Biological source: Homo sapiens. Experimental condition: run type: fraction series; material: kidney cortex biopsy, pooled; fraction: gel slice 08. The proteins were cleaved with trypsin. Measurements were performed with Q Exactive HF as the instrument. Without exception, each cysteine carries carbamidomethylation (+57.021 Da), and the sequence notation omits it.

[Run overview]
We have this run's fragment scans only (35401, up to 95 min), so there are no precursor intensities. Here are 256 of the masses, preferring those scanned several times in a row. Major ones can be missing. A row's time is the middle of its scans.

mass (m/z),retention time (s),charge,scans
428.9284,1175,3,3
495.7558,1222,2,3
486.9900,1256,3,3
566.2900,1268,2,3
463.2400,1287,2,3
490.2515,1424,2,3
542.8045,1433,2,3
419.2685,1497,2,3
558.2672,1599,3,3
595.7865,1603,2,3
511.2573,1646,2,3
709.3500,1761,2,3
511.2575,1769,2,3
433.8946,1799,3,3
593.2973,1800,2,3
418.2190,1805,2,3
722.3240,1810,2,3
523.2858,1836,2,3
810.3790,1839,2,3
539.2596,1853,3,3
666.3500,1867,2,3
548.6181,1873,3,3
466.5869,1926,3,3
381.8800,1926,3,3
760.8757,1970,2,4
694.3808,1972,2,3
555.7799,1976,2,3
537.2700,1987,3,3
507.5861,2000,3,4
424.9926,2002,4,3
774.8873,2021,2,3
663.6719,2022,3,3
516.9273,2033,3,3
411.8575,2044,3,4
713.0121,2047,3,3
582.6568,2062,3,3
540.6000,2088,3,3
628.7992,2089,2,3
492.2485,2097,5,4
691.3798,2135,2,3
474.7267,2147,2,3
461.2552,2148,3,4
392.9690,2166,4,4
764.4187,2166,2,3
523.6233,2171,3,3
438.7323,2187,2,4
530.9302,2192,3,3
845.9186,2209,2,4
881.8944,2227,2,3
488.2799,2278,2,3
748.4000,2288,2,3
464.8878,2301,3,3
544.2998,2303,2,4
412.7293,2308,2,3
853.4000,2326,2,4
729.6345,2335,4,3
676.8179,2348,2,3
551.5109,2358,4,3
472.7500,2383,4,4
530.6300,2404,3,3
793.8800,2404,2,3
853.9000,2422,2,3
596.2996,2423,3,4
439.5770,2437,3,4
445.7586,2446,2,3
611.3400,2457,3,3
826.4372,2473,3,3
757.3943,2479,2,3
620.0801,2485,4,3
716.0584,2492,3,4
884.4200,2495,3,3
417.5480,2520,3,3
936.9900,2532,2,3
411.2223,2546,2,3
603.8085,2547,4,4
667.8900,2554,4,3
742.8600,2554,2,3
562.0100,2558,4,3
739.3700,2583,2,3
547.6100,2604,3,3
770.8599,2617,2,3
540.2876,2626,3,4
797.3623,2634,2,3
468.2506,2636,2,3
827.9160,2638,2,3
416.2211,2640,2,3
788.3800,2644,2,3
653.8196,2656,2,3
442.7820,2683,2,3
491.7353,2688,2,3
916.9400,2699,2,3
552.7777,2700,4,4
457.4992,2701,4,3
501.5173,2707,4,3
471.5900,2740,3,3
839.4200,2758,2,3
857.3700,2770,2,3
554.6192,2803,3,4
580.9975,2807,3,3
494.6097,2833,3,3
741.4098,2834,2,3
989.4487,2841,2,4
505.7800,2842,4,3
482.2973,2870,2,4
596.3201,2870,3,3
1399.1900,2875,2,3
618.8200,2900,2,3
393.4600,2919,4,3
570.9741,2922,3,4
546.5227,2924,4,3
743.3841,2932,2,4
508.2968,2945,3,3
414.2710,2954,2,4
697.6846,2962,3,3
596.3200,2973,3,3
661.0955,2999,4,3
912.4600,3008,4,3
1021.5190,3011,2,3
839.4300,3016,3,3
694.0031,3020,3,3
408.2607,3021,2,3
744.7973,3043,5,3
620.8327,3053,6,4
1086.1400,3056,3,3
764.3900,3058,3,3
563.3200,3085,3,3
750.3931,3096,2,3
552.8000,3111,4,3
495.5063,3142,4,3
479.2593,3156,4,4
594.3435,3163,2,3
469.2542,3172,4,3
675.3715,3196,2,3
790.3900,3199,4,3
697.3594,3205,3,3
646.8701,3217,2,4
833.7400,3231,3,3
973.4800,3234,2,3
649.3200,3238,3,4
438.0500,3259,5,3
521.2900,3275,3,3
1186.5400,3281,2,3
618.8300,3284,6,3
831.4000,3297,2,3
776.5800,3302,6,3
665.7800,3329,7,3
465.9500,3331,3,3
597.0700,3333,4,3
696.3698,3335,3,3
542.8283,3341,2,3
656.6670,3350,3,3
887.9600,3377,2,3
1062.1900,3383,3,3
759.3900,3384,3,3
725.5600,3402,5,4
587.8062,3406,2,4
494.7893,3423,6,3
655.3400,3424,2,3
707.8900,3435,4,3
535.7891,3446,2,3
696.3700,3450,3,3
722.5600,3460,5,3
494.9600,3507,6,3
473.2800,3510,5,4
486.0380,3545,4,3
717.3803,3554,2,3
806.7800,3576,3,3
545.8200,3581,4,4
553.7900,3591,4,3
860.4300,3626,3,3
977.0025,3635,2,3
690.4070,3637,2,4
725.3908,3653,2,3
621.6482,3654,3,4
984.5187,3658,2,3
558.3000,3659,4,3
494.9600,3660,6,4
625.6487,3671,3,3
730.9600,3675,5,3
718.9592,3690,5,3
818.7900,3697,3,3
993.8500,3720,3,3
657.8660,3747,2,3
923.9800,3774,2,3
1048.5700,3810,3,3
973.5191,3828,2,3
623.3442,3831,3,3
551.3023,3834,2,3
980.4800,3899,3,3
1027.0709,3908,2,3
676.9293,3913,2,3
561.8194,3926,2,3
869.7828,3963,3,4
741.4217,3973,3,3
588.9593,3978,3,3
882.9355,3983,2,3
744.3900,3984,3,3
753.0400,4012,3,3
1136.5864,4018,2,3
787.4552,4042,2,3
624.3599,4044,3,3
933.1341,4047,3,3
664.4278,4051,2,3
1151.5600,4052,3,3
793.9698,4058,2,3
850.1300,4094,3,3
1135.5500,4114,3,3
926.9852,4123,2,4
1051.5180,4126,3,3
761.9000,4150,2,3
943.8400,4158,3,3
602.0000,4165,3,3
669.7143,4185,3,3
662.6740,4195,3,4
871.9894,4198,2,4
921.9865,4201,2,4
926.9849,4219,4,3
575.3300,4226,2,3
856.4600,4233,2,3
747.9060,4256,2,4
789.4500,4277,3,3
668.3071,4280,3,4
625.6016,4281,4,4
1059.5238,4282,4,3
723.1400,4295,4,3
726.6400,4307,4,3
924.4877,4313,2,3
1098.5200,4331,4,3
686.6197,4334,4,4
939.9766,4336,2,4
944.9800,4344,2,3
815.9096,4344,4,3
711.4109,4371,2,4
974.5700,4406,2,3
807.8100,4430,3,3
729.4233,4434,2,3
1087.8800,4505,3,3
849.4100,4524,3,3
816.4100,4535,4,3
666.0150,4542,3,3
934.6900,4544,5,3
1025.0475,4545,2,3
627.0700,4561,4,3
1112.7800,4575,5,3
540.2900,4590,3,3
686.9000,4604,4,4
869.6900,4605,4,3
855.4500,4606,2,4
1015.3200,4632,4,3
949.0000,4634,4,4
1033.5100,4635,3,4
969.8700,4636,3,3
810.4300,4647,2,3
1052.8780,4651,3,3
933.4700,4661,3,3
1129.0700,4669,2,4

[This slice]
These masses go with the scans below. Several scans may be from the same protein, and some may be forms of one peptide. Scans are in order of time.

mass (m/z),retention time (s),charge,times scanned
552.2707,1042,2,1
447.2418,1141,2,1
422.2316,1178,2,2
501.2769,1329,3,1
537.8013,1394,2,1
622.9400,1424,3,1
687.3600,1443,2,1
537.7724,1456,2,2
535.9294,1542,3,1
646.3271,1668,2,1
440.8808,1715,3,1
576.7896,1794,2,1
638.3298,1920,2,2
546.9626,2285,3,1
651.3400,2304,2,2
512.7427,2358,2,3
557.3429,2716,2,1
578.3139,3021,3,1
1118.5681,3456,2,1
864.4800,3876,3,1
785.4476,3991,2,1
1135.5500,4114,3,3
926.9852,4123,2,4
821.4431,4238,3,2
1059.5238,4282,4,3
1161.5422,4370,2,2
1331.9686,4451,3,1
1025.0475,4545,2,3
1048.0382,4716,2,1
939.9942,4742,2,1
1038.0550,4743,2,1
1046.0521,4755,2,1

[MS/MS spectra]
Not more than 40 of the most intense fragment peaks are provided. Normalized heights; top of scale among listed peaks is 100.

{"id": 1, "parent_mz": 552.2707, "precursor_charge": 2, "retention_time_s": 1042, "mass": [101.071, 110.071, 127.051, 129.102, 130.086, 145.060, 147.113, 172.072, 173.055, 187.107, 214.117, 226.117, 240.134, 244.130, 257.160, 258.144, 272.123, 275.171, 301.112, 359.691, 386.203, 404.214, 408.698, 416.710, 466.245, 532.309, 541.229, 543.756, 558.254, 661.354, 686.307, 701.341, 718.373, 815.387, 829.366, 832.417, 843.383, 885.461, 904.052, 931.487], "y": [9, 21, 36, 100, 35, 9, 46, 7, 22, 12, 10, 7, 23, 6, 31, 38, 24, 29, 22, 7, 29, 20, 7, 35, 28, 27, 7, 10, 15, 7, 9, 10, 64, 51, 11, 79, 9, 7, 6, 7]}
Annotation: 147.113: y1 | 275.171: y2 | 404.214: y3 | 532.309: y4 | 661.354: y5 | 718.373: y6 | 359.691: y6 2+ | 832.417: y7 | 416.710: y7 2+ | 931.487: y8 | 466.245: y8 2+ | 173.055: b2 | 272.123: b3 | 829.366: b8 | 129.102: y1-H2O | 130.086: y1-NH3 | 257.160: y2-H2O | 258.144: y2-NH3 | 386.203: y3-H2O | 701.341: y6-NH3 | 815.387: y7-NH3 | 145.060: a2 | 244.130: a3 | 543.756: precursor-NH3 2+ | 172.072: int NG | 214.117: int VN | 301.112: int NGE | 101.071: Imm-Q
Candidate sequences:
- GDVNGEKEQK | 99%
From: Glutathione peroxidase 3 (GPX3, P22352) (or a close relative)

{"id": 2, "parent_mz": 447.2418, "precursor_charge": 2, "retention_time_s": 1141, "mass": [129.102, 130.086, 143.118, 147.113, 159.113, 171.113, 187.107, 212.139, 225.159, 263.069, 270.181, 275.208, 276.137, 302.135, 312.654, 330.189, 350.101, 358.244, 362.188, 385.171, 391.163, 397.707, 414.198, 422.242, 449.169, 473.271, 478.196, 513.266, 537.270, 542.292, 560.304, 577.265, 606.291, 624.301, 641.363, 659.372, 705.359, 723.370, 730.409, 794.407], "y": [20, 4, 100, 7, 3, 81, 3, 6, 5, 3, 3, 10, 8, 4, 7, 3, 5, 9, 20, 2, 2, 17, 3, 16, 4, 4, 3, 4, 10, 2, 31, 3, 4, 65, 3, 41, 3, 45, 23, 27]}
Annotation: 147.113: y1 | 275.208: y2 | 422.242: y3 | 537.270: y4 | 624.301: y5 | 312.654: y5 2+ | 723.370: y6 | 362.188: y6 2+ | 794.407: y7 | 397.707: y7 2+ | 171.113: b2 | 270.181: b3 | 129.102: y1-H2O | 130.086: y1-NH3 | 358.244: y3-CH4SO | 473.271: y4-CH4SO | 560.304: y5-CH4SO | 606.291: y5-H2O | 659.372: y6-CH4SO | 705.359: y6-H2O | 330.189: y6-CH4SO 2+ | 730.409: y7-CH4SO | 143.118: a2 | 159.113: int VS-CO | 187.107: int VS | 263.069: int DM[+15.9949] | 276.137: int M[+15.9949]K | 302.135: int VSD | 350.101: int SDM[+15.9949] | 391.163: int DM[+15.9949]K | 449.169: int VSDM[+15.9949] | 478.196: int SDM[+15.9949]K
Candidate sequences:
- VAVSDM[+15.9949]KK | 99%
From: Cytoplasmic aconitate hydratase (ACO1, P21399)

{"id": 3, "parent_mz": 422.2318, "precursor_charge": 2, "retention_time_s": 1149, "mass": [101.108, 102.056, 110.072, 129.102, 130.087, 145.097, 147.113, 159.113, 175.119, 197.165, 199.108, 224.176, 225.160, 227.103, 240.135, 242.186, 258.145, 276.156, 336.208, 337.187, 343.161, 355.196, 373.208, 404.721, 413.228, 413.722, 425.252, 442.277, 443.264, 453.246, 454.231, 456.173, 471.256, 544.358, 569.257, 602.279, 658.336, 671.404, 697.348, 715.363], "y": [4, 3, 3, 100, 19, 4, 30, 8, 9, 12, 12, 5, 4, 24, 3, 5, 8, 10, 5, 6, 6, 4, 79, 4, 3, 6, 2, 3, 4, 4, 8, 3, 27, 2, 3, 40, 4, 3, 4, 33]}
Annotation: 147.113: y1 | 276.156: y2 | 373.208: y3 | 602.279: y6 | 715.363: y7 | 242.186: b2 | 471.256: b5 | 697.348: b7 | 129.102: y1-H2O | 130.087: y1-NH3 | 258.145: y2-H2O | 355.196: y3-H2O | 224.176: b2-H2O | 225.160: b2-NH3 | 453.246: b5-H2O | 454.231: b5-NH3 | 101.108: a1 | 443.264: a5 | 413.228: precursor-H2O 2+ | 413.722: precursor-NH3 2+ | 199.108: int PE-CO | 227.103: int PE | 343.161: int LGGD | 102.056: Imm-E
Candidate sequences:
- KLGGDPEK | 99%
From: Cytoplasmic aconitate hydratase (ACO1, P21399)

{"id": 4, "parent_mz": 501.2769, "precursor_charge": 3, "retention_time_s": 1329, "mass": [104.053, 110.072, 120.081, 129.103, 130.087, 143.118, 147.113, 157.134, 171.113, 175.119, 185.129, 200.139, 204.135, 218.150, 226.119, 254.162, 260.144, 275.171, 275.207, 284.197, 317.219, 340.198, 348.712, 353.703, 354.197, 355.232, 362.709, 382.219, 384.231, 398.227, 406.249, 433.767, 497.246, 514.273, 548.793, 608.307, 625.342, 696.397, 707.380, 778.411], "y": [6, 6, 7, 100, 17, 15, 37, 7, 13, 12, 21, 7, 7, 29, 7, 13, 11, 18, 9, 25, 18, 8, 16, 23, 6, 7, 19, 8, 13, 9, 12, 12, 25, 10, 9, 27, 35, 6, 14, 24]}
Annotation: 147.113: y1 | 275.207: y2 | 406.249: y3 | 608.307: y5 | 707.380: y6 | 778.411: y7 | 254.162: b2 | 382.219: b3 | 497.246: b4 | 625.342: b5 | 362.709: b6 2+ | 398.227: b7 2+ | 548.793: b10 2+ | 129.103: y1-H2O | 130.087: y1-NH3 | 353.703: b6-H2O 2+ | 143.118: int VA-CO | 171.113: int VA | 226.119: int PQ | 260.144: int MK | 104.053: Imm-M
Candidate sequences:
- RPQDKVAVSDMKK | 99%
From: Cytoplasmic aconitate hydratase (ACO1, P21399)

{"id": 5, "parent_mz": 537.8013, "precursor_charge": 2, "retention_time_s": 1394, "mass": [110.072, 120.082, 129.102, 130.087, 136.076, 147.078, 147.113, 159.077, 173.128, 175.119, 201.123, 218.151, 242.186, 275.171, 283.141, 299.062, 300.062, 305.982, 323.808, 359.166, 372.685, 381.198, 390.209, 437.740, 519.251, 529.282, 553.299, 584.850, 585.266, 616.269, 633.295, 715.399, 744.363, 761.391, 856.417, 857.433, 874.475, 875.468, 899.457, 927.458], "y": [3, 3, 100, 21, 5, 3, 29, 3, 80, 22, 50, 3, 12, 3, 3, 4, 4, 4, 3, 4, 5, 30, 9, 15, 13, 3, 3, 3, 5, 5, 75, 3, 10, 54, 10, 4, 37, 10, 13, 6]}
Annotation: 175.119: y1 | 390.209: y3 | 519.251: y4 | 633.295: y5 | 761.391: y6 | 381.198: y6 2+ | 874.475: y7 | 437.740: y7 2+ | 201.123: b2 | 616.269: y5-NH3 | 744.363: y6-NH3 | 372.685: y6-NH3 2+ | 173.128: a2 | 529.282: precursor-NH3 2+ | 242.186: int LK
Candidate sequences:
- SLLKNENTR | 99%
From: Signal transducer and activator of transcription 5B (STAT5B, P51692) (or a close relative)

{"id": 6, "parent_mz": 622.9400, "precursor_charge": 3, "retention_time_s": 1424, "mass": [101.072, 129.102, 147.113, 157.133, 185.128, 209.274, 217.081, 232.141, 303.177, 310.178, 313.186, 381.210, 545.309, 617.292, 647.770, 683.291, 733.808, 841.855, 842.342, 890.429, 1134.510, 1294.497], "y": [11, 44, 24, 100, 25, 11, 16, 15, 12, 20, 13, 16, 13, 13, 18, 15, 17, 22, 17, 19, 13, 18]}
Annotation: 303.177: y2 | 545.309: y4 | 890.429: y7 | 1134.510: y9 | 647.770: y10 2+ | 683.291: y11 2+ | 733.808: y12 2+ | 841.855: y14 2+ | 185.128: b2 | 157.133: a2 | 217.081: int SE | 101.072: Imm-Q
Candidate sequences:
- ALSETACEDSEENKQR | 99%
From: Volume-regulated anion channel subunit LRRC8D (LRRC8D, Q7L1W4)

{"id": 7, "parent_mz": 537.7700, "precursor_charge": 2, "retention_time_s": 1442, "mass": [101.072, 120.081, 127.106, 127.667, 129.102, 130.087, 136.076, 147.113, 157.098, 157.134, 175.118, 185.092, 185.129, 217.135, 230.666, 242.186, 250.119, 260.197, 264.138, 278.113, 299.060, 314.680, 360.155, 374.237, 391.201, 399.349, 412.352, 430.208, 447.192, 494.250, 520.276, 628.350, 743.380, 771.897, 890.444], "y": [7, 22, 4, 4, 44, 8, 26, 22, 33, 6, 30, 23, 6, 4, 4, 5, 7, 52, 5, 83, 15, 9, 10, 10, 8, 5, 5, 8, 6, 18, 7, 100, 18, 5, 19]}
Annotation: 175.118: y1 | 628.350: y5 | 314.680: y5 2+ | 743.380: y6 | 890.444: y7 | 494.250: y8 2+ | 185.092: b2 | 447.192: b4 | 157.098: a2 | 360.155: int PFD | 120.081: Imm-F
Candidate sequences:
- SPFDPNNKR | 99%
From: Sarcosine dehydrogenase, mitochondrial (SARDH, Q9UL12)

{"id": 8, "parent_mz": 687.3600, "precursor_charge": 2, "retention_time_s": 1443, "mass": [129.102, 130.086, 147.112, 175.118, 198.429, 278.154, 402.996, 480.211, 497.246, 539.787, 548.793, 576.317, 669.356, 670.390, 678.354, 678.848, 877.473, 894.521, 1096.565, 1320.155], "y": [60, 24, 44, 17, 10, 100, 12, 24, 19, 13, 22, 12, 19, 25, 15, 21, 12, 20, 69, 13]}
Against scan 4, the neutral mass is about 128.10 Da lighter. Recurring here: that scan's b4, b10 2+ and y1. Moved by the same mass: scan 4's y3 to 278.154 (y2 here), y5 to 480.211 (y4 here).
Annotation: 147.112: y1 | 278.154: y2 | 480.211: y4 | 877.473: y8 | 497.246: b4 | 894.521: b8 | 1096.565: b10 | 548.793: b10 2+ | 129.102: y1-H2O | 130.086: y1-NH3 | 539.787: b10-H2O 2+ | 678.354: precursor-H2O 2+ | 678.848: precursor-NH3 2+
Candidate sequences:
- RPQDKVAVSDMK | 90%
From: Cytoplasmic aconitate hydratase (ACO1, P21399)

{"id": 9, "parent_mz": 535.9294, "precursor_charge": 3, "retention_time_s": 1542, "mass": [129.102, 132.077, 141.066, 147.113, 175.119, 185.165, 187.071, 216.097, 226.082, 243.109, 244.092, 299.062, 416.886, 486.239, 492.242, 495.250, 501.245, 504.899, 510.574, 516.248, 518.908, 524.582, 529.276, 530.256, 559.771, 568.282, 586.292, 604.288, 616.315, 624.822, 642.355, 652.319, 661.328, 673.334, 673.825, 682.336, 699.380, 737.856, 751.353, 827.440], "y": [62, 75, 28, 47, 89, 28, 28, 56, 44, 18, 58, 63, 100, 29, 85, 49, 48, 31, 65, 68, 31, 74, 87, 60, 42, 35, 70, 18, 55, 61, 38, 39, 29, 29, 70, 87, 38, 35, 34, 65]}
Annotation: 175.119: y1 | 568.282: y8 2+ | 624.822: y9 2+ | 416.886: y9 3+ | 682.336: y10 2+ | 243.109: b2 | 495.250: y7-NH3 2+ | 559.771: y8-NH3 2+ | 616.315: y9-NH3 2+ | 673.334: y10-H2O 2+ | 673.825: y10-NH3 2+ | 737.856: y11-NH3 2+ | 226.082: b2-NH3 | 530.256: precursor-NH3 3+
Candidate sequences:
- NQDLEFERNRER | 90%
From: Cytoplasmic aconitate hydratase (ACO1, P21399)

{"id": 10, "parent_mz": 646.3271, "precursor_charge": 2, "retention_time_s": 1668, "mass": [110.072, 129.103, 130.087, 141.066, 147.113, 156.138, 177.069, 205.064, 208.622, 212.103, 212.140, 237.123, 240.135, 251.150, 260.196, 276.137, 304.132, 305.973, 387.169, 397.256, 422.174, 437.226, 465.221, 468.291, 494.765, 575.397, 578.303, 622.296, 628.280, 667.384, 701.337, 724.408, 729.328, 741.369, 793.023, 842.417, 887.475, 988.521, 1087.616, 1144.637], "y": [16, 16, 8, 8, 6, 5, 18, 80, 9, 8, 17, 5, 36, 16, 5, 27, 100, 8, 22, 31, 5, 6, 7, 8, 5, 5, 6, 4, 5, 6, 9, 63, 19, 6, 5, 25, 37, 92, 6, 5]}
Annotation: 147.113: y1 | 260.196: y2 | 397.256: y3 | 468.291: y4 | 667.384: y6 | 724.408: y7 | 887.475: y8 | 988.521: y9 | 494.765: y9 2+ | 205.064: b2 | 304.132: b3 | 129.103: y1-H2O | 130.087: y1-NH3 | 141.066: b2-CH4SO | 240.135: b3-CH4SO | 387.169: b4-H2O | 177.069: a2 | 276.137: a3 | 251.150: int HL | 110.072: Imm-H
Candidate sequences:
- M[+15.9949]GVTYGAQAHLK | 99%
From: Sarcosine dehydrogenase, mitochondrial (SARDH, Q9UL12)

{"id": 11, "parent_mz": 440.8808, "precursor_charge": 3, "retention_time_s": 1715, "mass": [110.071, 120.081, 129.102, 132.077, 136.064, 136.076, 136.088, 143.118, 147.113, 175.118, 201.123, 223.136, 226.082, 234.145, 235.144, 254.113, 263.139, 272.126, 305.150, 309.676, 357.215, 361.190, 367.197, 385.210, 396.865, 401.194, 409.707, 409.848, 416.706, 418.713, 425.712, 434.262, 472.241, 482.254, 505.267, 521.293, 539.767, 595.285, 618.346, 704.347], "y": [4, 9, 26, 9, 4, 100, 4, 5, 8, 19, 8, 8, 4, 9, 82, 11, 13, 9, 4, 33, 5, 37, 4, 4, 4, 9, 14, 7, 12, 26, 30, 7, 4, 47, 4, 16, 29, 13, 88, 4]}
Relative to scan 9, this peptide measures about 285.15 Da lighter. The peaks in common include scan 9's y1. Moved by the same mass, divided by the ion's charge: that scan's y8 2+ to 425.712 (y6 2+ here), y9 2+ to 482.254 (y7 2+ here), y10 2+ to 539.767 (y8 2+ here).
Annotation: 175.118: y1 | 223.136: y3 2+ | 361.190: y5 2+ | 425.712: y6 2+ | 482.254: y7 2+ | 539.767: y8 2+ | 704.347: y5-NH3 | 416.706: y6-H2O 2+ | 595.285: y9-NH3 2+ | 226.082: b2-NH3 | 120.081: Imm-F
Candidate sequences:
- NQDLEFERNR | 99%
From: Cytoplasmic aconitate hydratase (ACO1, P21399)

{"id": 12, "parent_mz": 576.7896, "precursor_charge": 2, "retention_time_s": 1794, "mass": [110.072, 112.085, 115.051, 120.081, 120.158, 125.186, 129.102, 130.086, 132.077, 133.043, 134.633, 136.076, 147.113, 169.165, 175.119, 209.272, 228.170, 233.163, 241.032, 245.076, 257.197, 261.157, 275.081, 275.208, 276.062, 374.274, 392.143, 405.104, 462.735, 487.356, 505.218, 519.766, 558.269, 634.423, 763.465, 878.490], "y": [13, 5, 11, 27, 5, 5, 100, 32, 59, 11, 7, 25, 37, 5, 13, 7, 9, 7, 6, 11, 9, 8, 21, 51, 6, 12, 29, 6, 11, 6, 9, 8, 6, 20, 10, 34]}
Annotation: 147.113: y1 | 275.208: y2 | 374.274: y3 | 487.356: y4 | 634.423: y5 | 763.465: y6 | 878.490: y7 | 519.766: y8 2+ | 275.081: b2 | 129.102: y1-H2O | 130.086: y1-NH3 | 257.197: y2-H2O | 228.170: int VK | 233.163: int FL-CO | 245.076: int DE | 261.157: int FL | 276.062: int CD | 392.143: int DEF | 405.104: int CDE | 120.081: Imm-F | 133.043: Imm-C(cam)
Candidate sequences:
- NCDEFLVKK | 99%
From: Cytoplasmic aconitate hydratase (ACO1, P21399)

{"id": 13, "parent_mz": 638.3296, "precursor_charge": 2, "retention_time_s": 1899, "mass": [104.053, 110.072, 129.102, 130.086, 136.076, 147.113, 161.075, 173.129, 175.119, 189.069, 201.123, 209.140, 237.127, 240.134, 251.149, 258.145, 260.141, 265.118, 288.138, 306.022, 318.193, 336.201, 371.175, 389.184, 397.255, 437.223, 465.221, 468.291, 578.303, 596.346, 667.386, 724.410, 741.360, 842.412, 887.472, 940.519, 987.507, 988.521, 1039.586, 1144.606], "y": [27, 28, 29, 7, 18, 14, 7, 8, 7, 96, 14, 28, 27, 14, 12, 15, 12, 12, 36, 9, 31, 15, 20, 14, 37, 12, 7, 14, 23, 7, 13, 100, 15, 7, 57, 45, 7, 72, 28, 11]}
Against scan 10, the neutral mass is about 15.99 Da lighter. Recurring here: that scan's y1, y3, y4, y6, y7, y8 and y9. Shifted by that mass: scan 10's b2 to 189.069, b3 to 288.138.
Annotation: 147.113: y1 | 397.255: y3 | 468.291: y4 | 596.346: y5 | 667.386: y6 | 724.410: y7 | 887.472: y8 | 988.521: y9 | 1144.606: y11 | 189.069: b2 | 288.138: b3 | 389.184: b4 | 129.102: y1-H2O | 130.086: y1-NH3 | 371.175: b4-H2O | 161.075: a2 | 260.141: a3 | 173.129: int VT-CO | 201.123: int VT | 240.134: int GVT-H2O | 251.149: int HL | 258.145: int GVT | 265.118: int TY | 104.053: Imm-M | 110.072: Imm-H | 136.076: Imm-Y
Candidate sequences:
- MGVTYGAQAHLK | 99%
From: Sarcosine dehydrogenase, mitochondrial (SARDH, Q9UL12)

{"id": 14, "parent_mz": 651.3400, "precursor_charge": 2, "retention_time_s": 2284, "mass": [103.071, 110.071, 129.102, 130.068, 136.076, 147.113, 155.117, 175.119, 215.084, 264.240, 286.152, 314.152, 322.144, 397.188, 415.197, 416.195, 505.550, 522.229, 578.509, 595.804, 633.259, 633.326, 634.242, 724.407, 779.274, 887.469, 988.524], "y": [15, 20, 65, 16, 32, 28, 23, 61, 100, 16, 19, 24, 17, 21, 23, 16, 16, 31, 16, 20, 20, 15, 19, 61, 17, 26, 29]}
Annotation: 147.113: y1 | 724.407: y7 | 887.469: y8 | 988.524: y9 | 215.084: b2 | 314.152: b3 | 415.197: b4 | 129.102: y1-H2O | 397.188: b4-H2O | 130.068: a1 | 110.071: Imm-H | 136.076: Imm-Y
Candidate sequences:
- [+26.0157]-MGVTYGAQAHLK | 40%
- something else | 60%
From: Sarcosine dehydrogenase, mitochondrial (SARDH, Q9UL12), if the peptide is right

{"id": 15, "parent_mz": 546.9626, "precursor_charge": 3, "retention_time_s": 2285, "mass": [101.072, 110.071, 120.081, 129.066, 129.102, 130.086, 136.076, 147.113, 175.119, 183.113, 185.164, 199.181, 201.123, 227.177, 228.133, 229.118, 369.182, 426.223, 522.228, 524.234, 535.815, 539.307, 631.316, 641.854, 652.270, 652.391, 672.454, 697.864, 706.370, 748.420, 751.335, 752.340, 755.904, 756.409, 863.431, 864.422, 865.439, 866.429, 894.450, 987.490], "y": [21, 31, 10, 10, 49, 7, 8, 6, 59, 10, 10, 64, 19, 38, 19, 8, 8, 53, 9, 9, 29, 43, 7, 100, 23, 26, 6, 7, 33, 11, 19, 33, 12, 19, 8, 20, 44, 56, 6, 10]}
Annotation: 175.119: y1 | 426.223: y4 | 539.307: y5 | 652.391: y6 | 535.815: y9 2+ | 641.854: y11 2+ | 706.370: y12 2+ | 755.904: y13 2+ | 129.066: b2 | 228.133: b3 | 987.490: b9 | 697.864: y12-NH3 2+ | 101.072: a2 | 199.181: int IL-CO | 201.123: int VE-CO | 227.177: int IL | 229.118: int VE | 631.316: int PDRYV | 110.071: Imm-H | 136.076: Imm-Y | 756.409: y13 2+ M+1
Candidate sequences:
- GAVEPDRYVILGGHR | 99%
From: Glutamate carboxypeptidase 2 (FOLH1, Q04609) (or a close relative)

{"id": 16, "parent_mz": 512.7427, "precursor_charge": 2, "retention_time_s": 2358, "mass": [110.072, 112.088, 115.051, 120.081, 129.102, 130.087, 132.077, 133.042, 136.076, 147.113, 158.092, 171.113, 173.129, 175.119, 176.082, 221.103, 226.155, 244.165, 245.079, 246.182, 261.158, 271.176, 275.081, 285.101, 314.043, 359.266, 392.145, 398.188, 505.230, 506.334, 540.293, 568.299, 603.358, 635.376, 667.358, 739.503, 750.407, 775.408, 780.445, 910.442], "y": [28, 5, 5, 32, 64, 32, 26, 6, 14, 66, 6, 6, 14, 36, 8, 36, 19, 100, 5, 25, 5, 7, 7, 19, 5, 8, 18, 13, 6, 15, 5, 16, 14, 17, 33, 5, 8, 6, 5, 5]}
Against scan 12, the neutral mass is about 128.09 Da lighter. The peaks in common include scan 12's b2 and y1. Shifted by that mass: scan 12's y3 to 246.182 (y2 here), y4 to 359.266 (y3 here), y5 to 506.334 (y4 here), y6 to 635.376 (y5 here), y7 to 750.407 (y6 here).
Annotation: 147.113: y1 | 246.182: y2 | 359.266: y3 | 506.334: y4 | 635.376: y5 | 750.407: y6 | 910.442: y7 | 275.081: b2 | 129.102: y1-H2O | 130.087: y1-NH3 | 392.145: int DEF | 505.230: int DEFL | 120.081: Imm-F | 133.042: Imm-C(cam)
Candidate sequences:
- NCDEFLVK | 99%
From: Cytoplasmic aconitate hydratase (ACO1, P21399)

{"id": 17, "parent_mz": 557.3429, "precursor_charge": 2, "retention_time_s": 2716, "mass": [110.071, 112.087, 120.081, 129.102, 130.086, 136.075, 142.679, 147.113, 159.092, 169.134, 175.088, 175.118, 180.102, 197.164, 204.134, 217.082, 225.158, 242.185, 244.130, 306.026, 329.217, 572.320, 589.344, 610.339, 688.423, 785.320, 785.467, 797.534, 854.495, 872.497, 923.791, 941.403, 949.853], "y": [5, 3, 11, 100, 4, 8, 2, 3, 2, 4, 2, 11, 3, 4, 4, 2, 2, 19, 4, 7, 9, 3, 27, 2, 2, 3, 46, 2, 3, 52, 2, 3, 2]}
Annotation: 175.118: y1 | 589.344: y5 | 785.467: y7 | 872.497: y8 | 242.185: b2 | 329.217: b3 | 572.320: y5-NH3 | 854.495: y8-H2O | 225.158: b2-NH3 | 112.087: Imm-R-NH3 | 120.081: Imm-F
Candidate sequences:
- LKSPVPFLGR | 99%
From: Sarcosine dehydrogenase, mitochondrial (SARDH, Q9UL12)

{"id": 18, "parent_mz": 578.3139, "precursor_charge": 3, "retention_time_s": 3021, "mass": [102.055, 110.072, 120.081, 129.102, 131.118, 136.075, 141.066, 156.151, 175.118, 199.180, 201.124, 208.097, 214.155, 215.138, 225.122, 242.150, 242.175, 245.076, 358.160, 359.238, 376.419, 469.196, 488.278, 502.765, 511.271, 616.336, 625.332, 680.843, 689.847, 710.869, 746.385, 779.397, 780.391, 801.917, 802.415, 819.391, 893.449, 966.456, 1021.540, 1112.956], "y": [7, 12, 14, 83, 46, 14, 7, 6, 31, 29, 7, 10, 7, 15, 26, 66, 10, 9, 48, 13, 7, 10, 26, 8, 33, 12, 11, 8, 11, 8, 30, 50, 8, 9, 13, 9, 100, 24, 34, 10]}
Annotation: 175.118: y1 | 359.238: y3 | 488.278: y4 | 616.336: y5 | 779.397: y6 | 893.449: y7 | 1021.540: y8 | 511.271: y8 2+ | 625.332: y10 2+ | 689.847: y11 2+ | 746.385: y12 2+ | 242.150: b2 | 502.765: y8-NH3 2+ | 680.843: y11-H2O 2+ | 801.917: y13-NH3 2+ | 225.122: b2-NH3 | 214.155: a2 | 245.076: int ED | 358.160: int LED | 102.055: Imm-E | 136.075: Imm-Y | 802.415: y13-NH3 2+ M+1
Candidate sequences:
- IQLEDIKNYQEALR | 99%
From: Vacuolar protein sorting-associated protein 11 homolog (VPS11, Q9H270)

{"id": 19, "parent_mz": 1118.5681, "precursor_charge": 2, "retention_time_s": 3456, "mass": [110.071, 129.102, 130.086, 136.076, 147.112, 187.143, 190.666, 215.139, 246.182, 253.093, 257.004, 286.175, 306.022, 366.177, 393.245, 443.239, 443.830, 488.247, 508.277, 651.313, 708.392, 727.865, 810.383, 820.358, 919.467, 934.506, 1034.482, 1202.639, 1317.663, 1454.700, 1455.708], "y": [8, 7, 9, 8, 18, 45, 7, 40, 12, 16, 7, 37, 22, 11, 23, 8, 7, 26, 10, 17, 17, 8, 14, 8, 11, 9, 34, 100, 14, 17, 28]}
Annotation: 147.112: y1 | 246.182: y2 | 393.245: y3 | 508.277: y4 | 708.392: y6 | 1202.639: y12 | 1317.663: y13 | 727.865: y14 2+ | 215.139: b2 | 286.175: b3 | 919.467: b8 | 1034.482: b9 | 129.102: y1-H2O | 130.086: y1-NH3 | 488.247: b5-H2O | 651.313: b6-H2O | 187.143: a2 | 253.093: int HD | 366.177: int IHD | 110.071: Imm-H | 136.076: Imm-Y
Candidate sequences:
- TIAYGYIHDPSGGPVSLDFVK | 99%
From: Sarcosine dehydrogenase, mitochondrial (SARDH, Q9UL12)

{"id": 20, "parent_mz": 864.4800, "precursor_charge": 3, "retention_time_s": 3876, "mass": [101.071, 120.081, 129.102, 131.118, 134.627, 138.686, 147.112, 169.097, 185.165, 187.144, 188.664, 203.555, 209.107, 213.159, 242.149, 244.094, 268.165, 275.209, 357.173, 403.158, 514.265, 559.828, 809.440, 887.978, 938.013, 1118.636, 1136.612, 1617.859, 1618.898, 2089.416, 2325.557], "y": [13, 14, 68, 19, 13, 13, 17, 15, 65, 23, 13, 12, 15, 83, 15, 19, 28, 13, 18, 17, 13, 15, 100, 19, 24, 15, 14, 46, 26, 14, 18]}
Annotation: 147.112: y1 | 275.209: y2 | 1136.612: y10 | 1617.859: y15 | 809.440: y15 2+ | 938.013: y18 2+ | 213.159: b2 | 129.102: y1-H2O | 185.165: a2 | 169.097: int PA | 242.149: int LQ | 244.094: int QD | 268.165: int VPA | 357.173: int LQD | 101.071: Imm-Q | 120.081: Imm-F
Candidate sequences:
- VILQDFTGVPAVVDFAAMRDAVKK as its M+1 isotope | 90%
From: Cytoplasmic aconitate hydratase (ACO1, P21399)

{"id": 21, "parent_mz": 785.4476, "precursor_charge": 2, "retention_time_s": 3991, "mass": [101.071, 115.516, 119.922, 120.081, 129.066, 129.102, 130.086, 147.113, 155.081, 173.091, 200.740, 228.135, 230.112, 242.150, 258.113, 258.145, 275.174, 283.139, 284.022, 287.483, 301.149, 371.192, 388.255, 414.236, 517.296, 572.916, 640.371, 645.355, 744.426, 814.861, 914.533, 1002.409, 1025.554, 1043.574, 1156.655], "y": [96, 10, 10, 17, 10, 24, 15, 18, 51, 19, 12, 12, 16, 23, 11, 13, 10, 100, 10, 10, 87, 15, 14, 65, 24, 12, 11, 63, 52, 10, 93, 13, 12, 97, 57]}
Annotation: 147.113: y1 | 275.174: y2 | 388.255: y3 | 517.296: y4 | 645.355: y5 | 744.426: y6 | 914.533: y8 | 1043.574: y9 | 1156.655: y10 | 173.091: b2 | 301.149: b3 | 414.236: b4 | 129.102: y1-H2O | 130.086: y1-NH3 | 258.145: y2-NH3 | 1025.554: y9-H2O | 155.081: b2-H2O | 283.139: b3-H2O | 228.135: int VQ | 230.112: int TQ | 242.150: int QL | 371.192: int QEL | 101.071: Imm-Q
Candidate sequences:
- ATQLLEGLVQELQK | 99%
From: Signal transducer and activator of transcription 5B (STAT5B, P51692) (or a close relative)

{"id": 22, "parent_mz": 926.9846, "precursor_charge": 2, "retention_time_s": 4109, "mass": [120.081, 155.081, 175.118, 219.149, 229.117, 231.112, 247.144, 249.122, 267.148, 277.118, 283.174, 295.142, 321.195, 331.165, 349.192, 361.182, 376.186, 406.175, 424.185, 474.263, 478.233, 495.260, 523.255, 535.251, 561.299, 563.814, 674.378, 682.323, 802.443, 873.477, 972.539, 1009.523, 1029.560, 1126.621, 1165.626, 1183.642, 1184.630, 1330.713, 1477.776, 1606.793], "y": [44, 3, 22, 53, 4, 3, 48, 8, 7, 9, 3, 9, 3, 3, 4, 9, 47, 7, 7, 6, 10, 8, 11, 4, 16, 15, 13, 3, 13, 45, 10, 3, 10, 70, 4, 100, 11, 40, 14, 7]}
Annotation: 175.118: y1 | 361.182: y3 | 474.263: y4 | 561.299: y5 | 674.378: y6 | 802.443: y7 | 873.477: y8 | 972.539: y9 | 1029.560: y10 | 1126.621: y11 | 563.814: y11 2+ | 1183.642: y12 | 1330.713: y13 | 1477.776: y14 | 247.144: b2 | 376.186: b3 | 523.255: b4 | 1165.626: y12-H2O | 219.149: a2 | 495.260: a4 | 155.081: int GP | 229.117: int VE | 249.122: int EF-CO | 267.148: int FF-CO | 277.118: int EF | 295.142: int FF | 406.175: int EFF-H2O | 424.185: int EFF | 120.081: Imm-F
Candidate sequences:
- FVEFFGPGVAQLSIADR | 99%
From: Cytoplasmic aconitate hydratase (ACO1, P21399)

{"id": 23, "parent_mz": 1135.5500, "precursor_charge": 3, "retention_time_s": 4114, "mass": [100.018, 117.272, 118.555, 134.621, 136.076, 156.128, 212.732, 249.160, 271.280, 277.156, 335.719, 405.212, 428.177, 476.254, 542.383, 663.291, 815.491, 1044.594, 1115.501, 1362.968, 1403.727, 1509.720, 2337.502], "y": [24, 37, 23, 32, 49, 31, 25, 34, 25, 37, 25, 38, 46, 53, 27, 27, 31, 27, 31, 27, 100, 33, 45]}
Annotation: 815.491: y7 | 1044.594: y9 | 1403.727: y12 | 277.156: b2 | 405.212: b3 | 476.254: b4 | 1509.720: b13-CH4SO | 249.160: a2 | 428.177: int DPSQ | 136.076: Imm-Y
Candidate sequences:
- YLQAVGM[+15.9949]FRDFNDPSQDPDFTQVVELDLK as its M+1 isotope | 45%
- YLQAVGMFRDFNDP[+15.9949]SQDPDFTQVVELDLK as its M+1 isotope | 5%
- something else | 50%
From: Cytoplasmic aconitate hydratase (ACO1, P21399), if the peptide is right

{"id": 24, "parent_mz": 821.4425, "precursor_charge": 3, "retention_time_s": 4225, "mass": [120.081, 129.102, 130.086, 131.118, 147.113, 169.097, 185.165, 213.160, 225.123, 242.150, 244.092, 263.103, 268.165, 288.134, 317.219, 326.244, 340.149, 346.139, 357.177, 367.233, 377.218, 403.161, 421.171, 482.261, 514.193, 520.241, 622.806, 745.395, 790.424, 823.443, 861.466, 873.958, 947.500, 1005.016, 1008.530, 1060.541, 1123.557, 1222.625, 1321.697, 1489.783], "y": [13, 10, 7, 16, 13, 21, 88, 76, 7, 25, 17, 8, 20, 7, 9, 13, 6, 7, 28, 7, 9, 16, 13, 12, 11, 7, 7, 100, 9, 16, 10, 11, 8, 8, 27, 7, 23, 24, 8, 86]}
Annotation: 147.113: y1 | 317.219: y3 | 790.424: y7 | 861.466: y8 | 1008.530: y9 | 1123.557: y10 | 1222.625: y11 | 1321.697: y12 | 1489.783: y14 | 745.395: y14 2+ | 823.443: y16 2+ | 873.958: y17 2+ | 947.500: y18 2+ | 1005.016: y19 2+ | 213.160: b2 | 326.244: b3 | 129.102: y1-H2O | 130.086: y1-NH3 | 185.165: a2 | 169.097: int PA | 242.150: int LQ | 244.092: int QD | 263.103: int DF | 268.165: int VPA | 357.177: int LQD | 367.233: int VPAV | 421.171: int DFTG | 482.261: int PAVVD | 120.081: Imm-F
Candidate sequences:
- VILQDFTGVPAVVDFAAMRDAVK | 99%
From: Cytoplasmic aconitate hydratase (ACO1, P21399)

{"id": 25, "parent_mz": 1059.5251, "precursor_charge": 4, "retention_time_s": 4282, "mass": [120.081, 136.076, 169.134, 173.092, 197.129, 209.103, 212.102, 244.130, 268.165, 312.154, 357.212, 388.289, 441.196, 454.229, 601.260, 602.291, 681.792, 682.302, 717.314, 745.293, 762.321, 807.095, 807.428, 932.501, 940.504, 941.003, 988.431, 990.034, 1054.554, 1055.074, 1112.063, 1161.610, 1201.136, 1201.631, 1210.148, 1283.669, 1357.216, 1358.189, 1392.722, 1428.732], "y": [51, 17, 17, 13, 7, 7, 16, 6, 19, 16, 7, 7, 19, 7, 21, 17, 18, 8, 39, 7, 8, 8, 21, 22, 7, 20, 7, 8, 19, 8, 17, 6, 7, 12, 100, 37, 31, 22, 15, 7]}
Annotation: 388.289: y3 | 940.504: y16 2+ | 990.034: y17 2+ | 1054.554: y18 2+ | 1112.063: y19 2+ | 1161.610: y20 2+ | 1210.148: y21 2+ | 807.095: y21 3+ | 1283.669: y22 2+ | 1357.216: y23 2+ | 1392.722: y24 2+ | 173.092: b2 | 357.212: b4 | 602.291: b6 | 762.321: b7 | 988.431: b9 | 1201.136: y21-H2O 2+ | 1201.631: y21-NH3 2+ | 268.165: b3-H2O | 454.229: b5-NH3 | 745.293: b7-NH3 | 169.134: int PV-CO | 197.129: int PV | 244.130: int ATA | 312.154: int PVD | 441.196: int PVDE | 120.081: Imm-F | 136.076: Imm-Y | 807.428: y21 3+ M+1
Candidate sequences:
- ATIANMCPEYGATAAFFPVDEVSITYLVQTGRDEEKLK | 90%
From: Cytoplasmic aconitate hydratase (ACO1, P21399)

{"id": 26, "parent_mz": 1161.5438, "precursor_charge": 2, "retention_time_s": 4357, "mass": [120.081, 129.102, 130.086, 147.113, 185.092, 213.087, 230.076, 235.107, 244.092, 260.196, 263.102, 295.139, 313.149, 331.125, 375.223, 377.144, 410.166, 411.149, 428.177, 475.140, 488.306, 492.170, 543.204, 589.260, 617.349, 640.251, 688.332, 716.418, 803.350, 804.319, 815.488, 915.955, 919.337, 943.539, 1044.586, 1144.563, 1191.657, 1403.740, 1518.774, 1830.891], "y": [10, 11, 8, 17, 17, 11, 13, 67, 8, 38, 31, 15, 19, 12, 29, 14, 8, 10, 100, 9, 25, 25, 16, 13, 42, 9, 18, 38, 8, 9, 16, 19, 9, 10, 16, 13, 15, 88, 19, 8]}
Annotation: 147.113: y1 | 260.196: y2 | 375.223: y3 | 488.306: y4 | 617.349: y5 | 716.418: y6 | 815.488: y7 | 943.539: y8 | 1044.586: y9 | 1191.657: y10 | 1403.740: y12 | 1518.774: y13 | 1830.891: y16 | 915.955: y16 2+ | 263.102: b2 | 377.144: b3 | 492.170: b4 | 804.319: b7 | 919.337: b8 | 129.102: y1-H2O | 130.086: y1-NH3 | 475.140: b4-NH3 | 235.107: a2 | 185.092: int PS | 213.087: int DP | 230.076: int ND | 244.092: int QD | 295.139: int PSQ-H2O | 313.149: int PSQ | 331.125: int SQD | 428.177: int DPSQ | 589.260: int PDFTQ | 640.251: int PSQDPD | 688.332: int PDFTQV | 120.081: Imm-F
Candidate sequences:
- DFNDPSQDPDFTQVVELDLK | 99%
From: Cytoplasmic aconitate hydratase (ACO1, P21399)

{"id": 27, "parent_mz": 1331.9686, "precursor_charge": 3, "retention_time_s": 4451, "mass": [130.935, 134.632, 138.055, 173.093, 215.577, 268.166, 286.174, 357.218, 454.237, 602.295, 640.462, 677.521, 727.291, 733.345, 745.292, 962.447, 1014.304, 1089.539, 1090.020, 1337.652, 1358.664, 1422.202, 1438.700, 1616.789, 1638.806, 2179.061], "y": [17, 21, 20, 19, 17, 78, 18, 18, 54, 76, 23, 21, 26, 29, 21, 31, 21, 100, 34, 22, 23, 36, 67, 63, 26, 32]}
Against scan 25, the neutral mass is about 241.19 Da lighter. The peaks in common include scan 25's b2, b4 and b6. Moved by the same mass, divided by the ion's charge: scan 25's y21 2+ to 1089.539 (y19 2+ here).
Annotation: 733.345: y6 | 962.447: y8 | 1337.652: y11 | 1438.700: y12 | 1638.806: y14 | 1089.539: y19 2+ | 1422.202: y26 2+ | 1616.789: y29 2+ | 173.093: b2 | 286.174: b3 | 357.218: b4 | 602.295: b6 | 268.166: b3-H2O | 454.237: b5-NH3 | 745.292: b7-NH3
Candidate sequences:
- ATIANMCPEYGATAAFFPVDEVSITYLVQTGRDEEK | 90%
From: Cytoplasmic aconitate hydratase (ACO1, P21399)

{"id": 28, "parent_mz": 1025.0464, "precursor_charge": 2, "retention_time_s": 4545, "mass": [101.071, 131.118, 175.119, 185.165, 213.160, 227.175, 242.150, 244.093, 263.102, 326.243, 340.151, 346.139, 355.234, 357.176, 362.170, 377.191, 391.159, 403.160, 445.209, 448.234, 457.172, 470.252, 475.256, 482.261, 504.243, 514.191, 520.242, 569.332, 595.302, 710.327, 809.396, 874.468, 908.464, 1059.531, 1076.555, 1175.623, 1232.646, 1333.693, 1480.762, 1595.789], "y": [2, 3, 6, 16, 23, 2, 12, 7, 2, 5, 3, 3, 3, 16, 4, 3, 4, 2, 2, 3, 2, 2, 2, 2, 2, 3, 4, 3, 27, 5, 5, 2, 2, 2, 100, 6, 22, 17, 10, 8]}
Relative to scan 24, the neutral mass is about 413.23 Da lighter. Shared peaks include scan 24's b2 and b3. Moved by the same mass: that scan's y8 to 448.234 (y4 here), y9 to 595.302 (y5 here), y10 to 710.327 (y6 here), y11 to 809.396 (y7 here), y12 to 908.464 (y8 here).
Annotation: 175.119: y1 | 448.234: y4 | 595.302: y5 | 710.327: y6 | 809.396: y7 | 908.464: y8 | 1076.555: y10 | 1175.623: y11 | 1232.646: y12 | 1333.693: y13 | 1480.762: y14 | 1595.789: y15 | 213.160: b2 | 326.243: b3 | 569.332: b5 | 874.468: b8 | 1059.531: y10-NH3 | 185.165: a2 | 227.175: int IL | 242.150: int LQ | 244.093: int QD | 263.102: int DF | 355.234: int ILQ | 357.176: int LQD | 362.170: int VDF | 391.159: int QDF | 482.261: int PAVVD | 504.243: int LQDF | 101.071: Imm-Q
Candidate sequences:
- VILQDFTGVPAVVDFAAMR | 99%
From: Cytoplasmic aconitate hydratase (ACO1, P21399)

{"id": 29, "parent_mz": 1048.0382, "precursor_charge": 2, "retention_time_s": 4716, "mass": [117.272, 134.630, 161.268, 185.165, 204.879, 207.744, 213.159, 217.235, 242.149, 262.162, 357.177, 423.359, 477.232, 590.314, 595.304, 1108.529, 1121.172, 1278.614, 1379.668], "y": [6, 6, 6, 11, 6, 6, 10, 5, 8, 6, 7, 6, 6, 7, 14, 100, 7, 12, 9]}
Annotation: 595.304: y5 | 1108.529: y10 | 1278.614: y12 | 1379.668: y13 | 213.159: b2 | 185.165: a2 | 242.149: int LQ | 357.177: int LQD
Candidate sequences:
- VLLQDFTGIPAMVDFAAMR | 90%
From: Iron-responsive element-binding protein 2 (IREB2, P48200)

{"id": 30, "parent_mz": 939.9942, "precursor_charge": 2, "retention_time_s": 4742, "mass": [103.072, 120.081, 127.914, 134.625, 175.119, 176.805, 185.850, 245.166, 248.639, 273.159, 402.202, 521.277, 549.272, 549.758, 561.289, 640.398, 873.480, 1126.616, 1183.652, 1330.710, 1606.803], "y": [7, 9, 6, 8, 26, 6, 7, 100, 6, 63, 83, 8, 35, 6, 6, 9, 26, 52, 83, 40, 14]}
Compared with scan 22, the neutral mass is about 26.02 Da heavier. The peaks in common include that scan's y1, y5, y8, y11, y12 and y13. Moved by the same mass: that scan's b2 to 273.159, b3 to 402.202, b4 to 549.272.
Annotation: 175.119: y1 | 561.289: y5 | 873.480: y8 | 1126.616: y11 | 1183.652: y12 | 1330.710: y13 | 1606.803: y15 | 273.159: b2 | 402.202: b3 | 549.272: b4 | 245.166: a2 | 521.277: a4 | 120.081: Imm-F
Candidate sequences:
- [+26.0157]-FVEFFGPGVAQLSIADR | 85%
- something else | 15%
From: Cytoplasmic aconitate hydratase (ACO1, P21399)

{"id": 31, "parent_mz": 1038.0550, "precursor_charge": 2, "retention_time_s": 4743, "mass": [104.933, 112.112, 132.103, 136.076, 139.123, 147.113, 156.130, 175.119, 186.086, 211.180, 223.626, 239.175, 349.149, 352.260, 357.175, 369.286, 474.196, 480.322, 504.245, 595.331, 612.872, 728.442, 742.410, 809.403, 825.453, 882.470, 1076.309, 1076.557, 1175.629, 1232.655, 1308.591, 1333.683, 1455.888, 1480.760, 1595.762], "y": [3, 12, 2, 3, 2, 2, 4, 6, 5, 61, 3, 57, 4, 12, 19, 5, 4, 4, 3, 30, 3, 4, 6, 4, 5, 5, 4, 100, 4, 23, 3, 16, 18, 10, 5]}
Compared with scan 28, this peptide measures about 26.02 Da heavier. The peaks in common include scan 28's y1, y7, y10, y11, y12, y13, y14 and y15. Shifted by that mass: scan 28's b2 to 239.175, b3 to 352.260.
Annotation: 175.119: y1 | 809.403: y7 | 1076.557: y10 | 1175.629: y11 | 1232.655: y12 | 1333.683: y13 | 1480.760: y14 | 1595.762: y15 | 239.175: b2 | 352.260: b3 | 480.322: b4 | 742.410: b6 | 825.453: b7-H2O | 882.470: b8-H2O | 211.180: a2 | 357.175: int LQD | 504.245: int LQDF
Candidate sequences:
- [+26.0157]-VILQDFTGVPAVVDFAAMR | 85%
- something else | 15%
From: Cytoplasmic aconitate hydratase (ACO1, P21399)

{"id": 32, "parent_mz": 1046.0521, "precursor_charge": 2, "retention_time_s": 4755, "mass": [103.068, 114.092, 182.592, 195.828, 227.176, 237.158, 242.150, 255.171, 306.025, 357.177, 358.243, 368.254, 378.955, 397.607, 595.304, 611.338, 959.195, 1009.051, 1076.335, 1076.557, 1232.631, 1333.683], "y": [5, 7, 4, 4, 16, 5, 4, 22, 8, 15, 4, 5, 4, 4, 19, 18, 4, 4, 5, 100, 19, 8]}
Annotation: 595.304: y5 | 1076.557: y10 | 1232.631: y12 | 1333.683: y13 | 255.171: b2 | 368.254: b3 | 611.338: b5 | 237.158: b2-H2O | 114.092: a1 | 227.176: a2 | 242.150: int LQ | 357.177: int LQD
Candidate sequences:
- [+42.0106]-VILQDFTGVPAVVDFAAMR | 40%
- something else | 60%
From: Cytoplasmic aconitate hydratase (ACO1, P21399), if the peptide is right

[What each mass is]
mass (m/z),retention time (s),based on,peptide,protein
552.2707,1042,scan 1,GDVNGEKEQK,GPX3 (or a close relative)
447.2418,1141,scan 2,VAVSDM[+15.9949]KK,ACO1
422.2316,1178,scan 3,KLGGDPEK,ACO1
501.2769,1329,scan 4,RPQDKVAVSDMKK,ACO1
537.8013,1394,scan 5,SLLKNENTR,STAT5B (or a close relative)
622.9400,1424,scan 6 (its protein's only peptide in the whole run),ALSETACEDSEENKQR,LRRC8D (rests on one peptide)
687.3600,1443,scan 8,RPQDKVAVSDMK,ACO1
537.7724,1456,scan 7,SPFDPNNKR,SARDH
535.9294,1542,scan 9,NQDLEFERNRER,ACO1
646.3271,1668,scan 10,M[+15.9949]GVTYGAQAHLK,SARDH
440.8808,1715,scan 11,NQDLEFERNR,ACO1
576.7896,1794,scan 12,NCDEFLVKK,ACO1
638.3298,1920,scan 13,MGVTYGAQAHLK,SARDH
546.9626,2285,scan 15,GAVEPDRYVILGGHR,FOLH1 (or a close relative)
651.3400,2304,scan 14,[+26.0157]-MGVTYGAQAHLK (only a guess),"SARDH, if the peptide is right"
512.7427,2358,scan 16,NCDEFLVK,ACO1
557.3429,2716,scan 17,LKSPVPFLGR,SARDH
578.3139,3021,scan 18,IQLEDIKNYQEALR,VPS11
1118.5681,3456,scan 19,TIAYGYIHDPSGGPVSLDFVK,SARDH
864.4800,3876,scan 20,VILQDFTGVPAVVDFAAMRDAVKK as its M+1 isotope,ACO1
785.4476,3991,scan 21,ATQLLEGLVQELQK,STAT5B (or a close relative)
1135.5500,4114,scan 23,YLQAVGM[+15.9949]FRDFNDPSQDPDFTQVVELDLK as its M+1 isotope (only a guess),"ACO1, if the peptide is right"
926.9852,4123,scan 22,FVEFFGPGVAQLSIADR,ACO1
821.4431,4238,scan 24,VILQDFTGVPAVVDFAAMRDAVK,ACO1
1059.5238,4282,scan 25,ATIANMCPEYGATAAFFPVDEVSITYLVQTGRDEEKLK,ACO1
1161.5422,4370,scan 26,DFNDPSQDPDFTQVVELDLK,ACO1
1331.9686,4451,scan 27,ATIANMCPEYGATAAFFPVDEVSITYLVQTGRDEEK,ACO1
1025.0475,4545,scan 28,VILQDFTGVPAVVDFAAMR,ACO1
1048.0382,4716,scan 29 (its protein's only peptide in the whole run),VLLQDFTGIPAMVDFAAMR,IREB2 (rests on one peptide)
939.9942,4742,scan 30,[+26.0157]-FVEFFGPGVAQLSIADR,ACO1
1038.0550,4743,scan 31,[+26.0157]-VILQDFTGVPAVVDFAAMR,ACO1
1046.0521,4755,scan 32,[+42.0106]-VILQDFTGVPAVVDFAAMR (only a guess),"ACO1, if the peptide is right"

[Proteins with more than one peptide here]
- Scans 2, 3, 4, 8, 9, 11, 12, 16, 20, 22, 24, 25, 26, 27, 28, 30 and 31: 15 peptides of Cytoplasmic aconitate hydratase (ACO1, P21399). These scans cover residues 49-57, 83-113, 142-153, 277-331, 345-364 and 375-387 of its 889 residues. Scans 23 and 32 may belong here too.
- Scans 5 and 21: 2 peptides of Signal transducer and activator of transcription 5B (STAT5B, P51692). These scans cover residues 57-70 and 381-389 of its 787 residues. Each could also come from a close relative.
- Scans 7, 10, 13, 17 and 19: 4 peptides of Sarcosine dehydrogenase, mitochondrial (SARDH, Q9UL12). These scans cover residues 801-810, 864-884 and 893-913 of its 918 residues. Scan 14 may belong here too.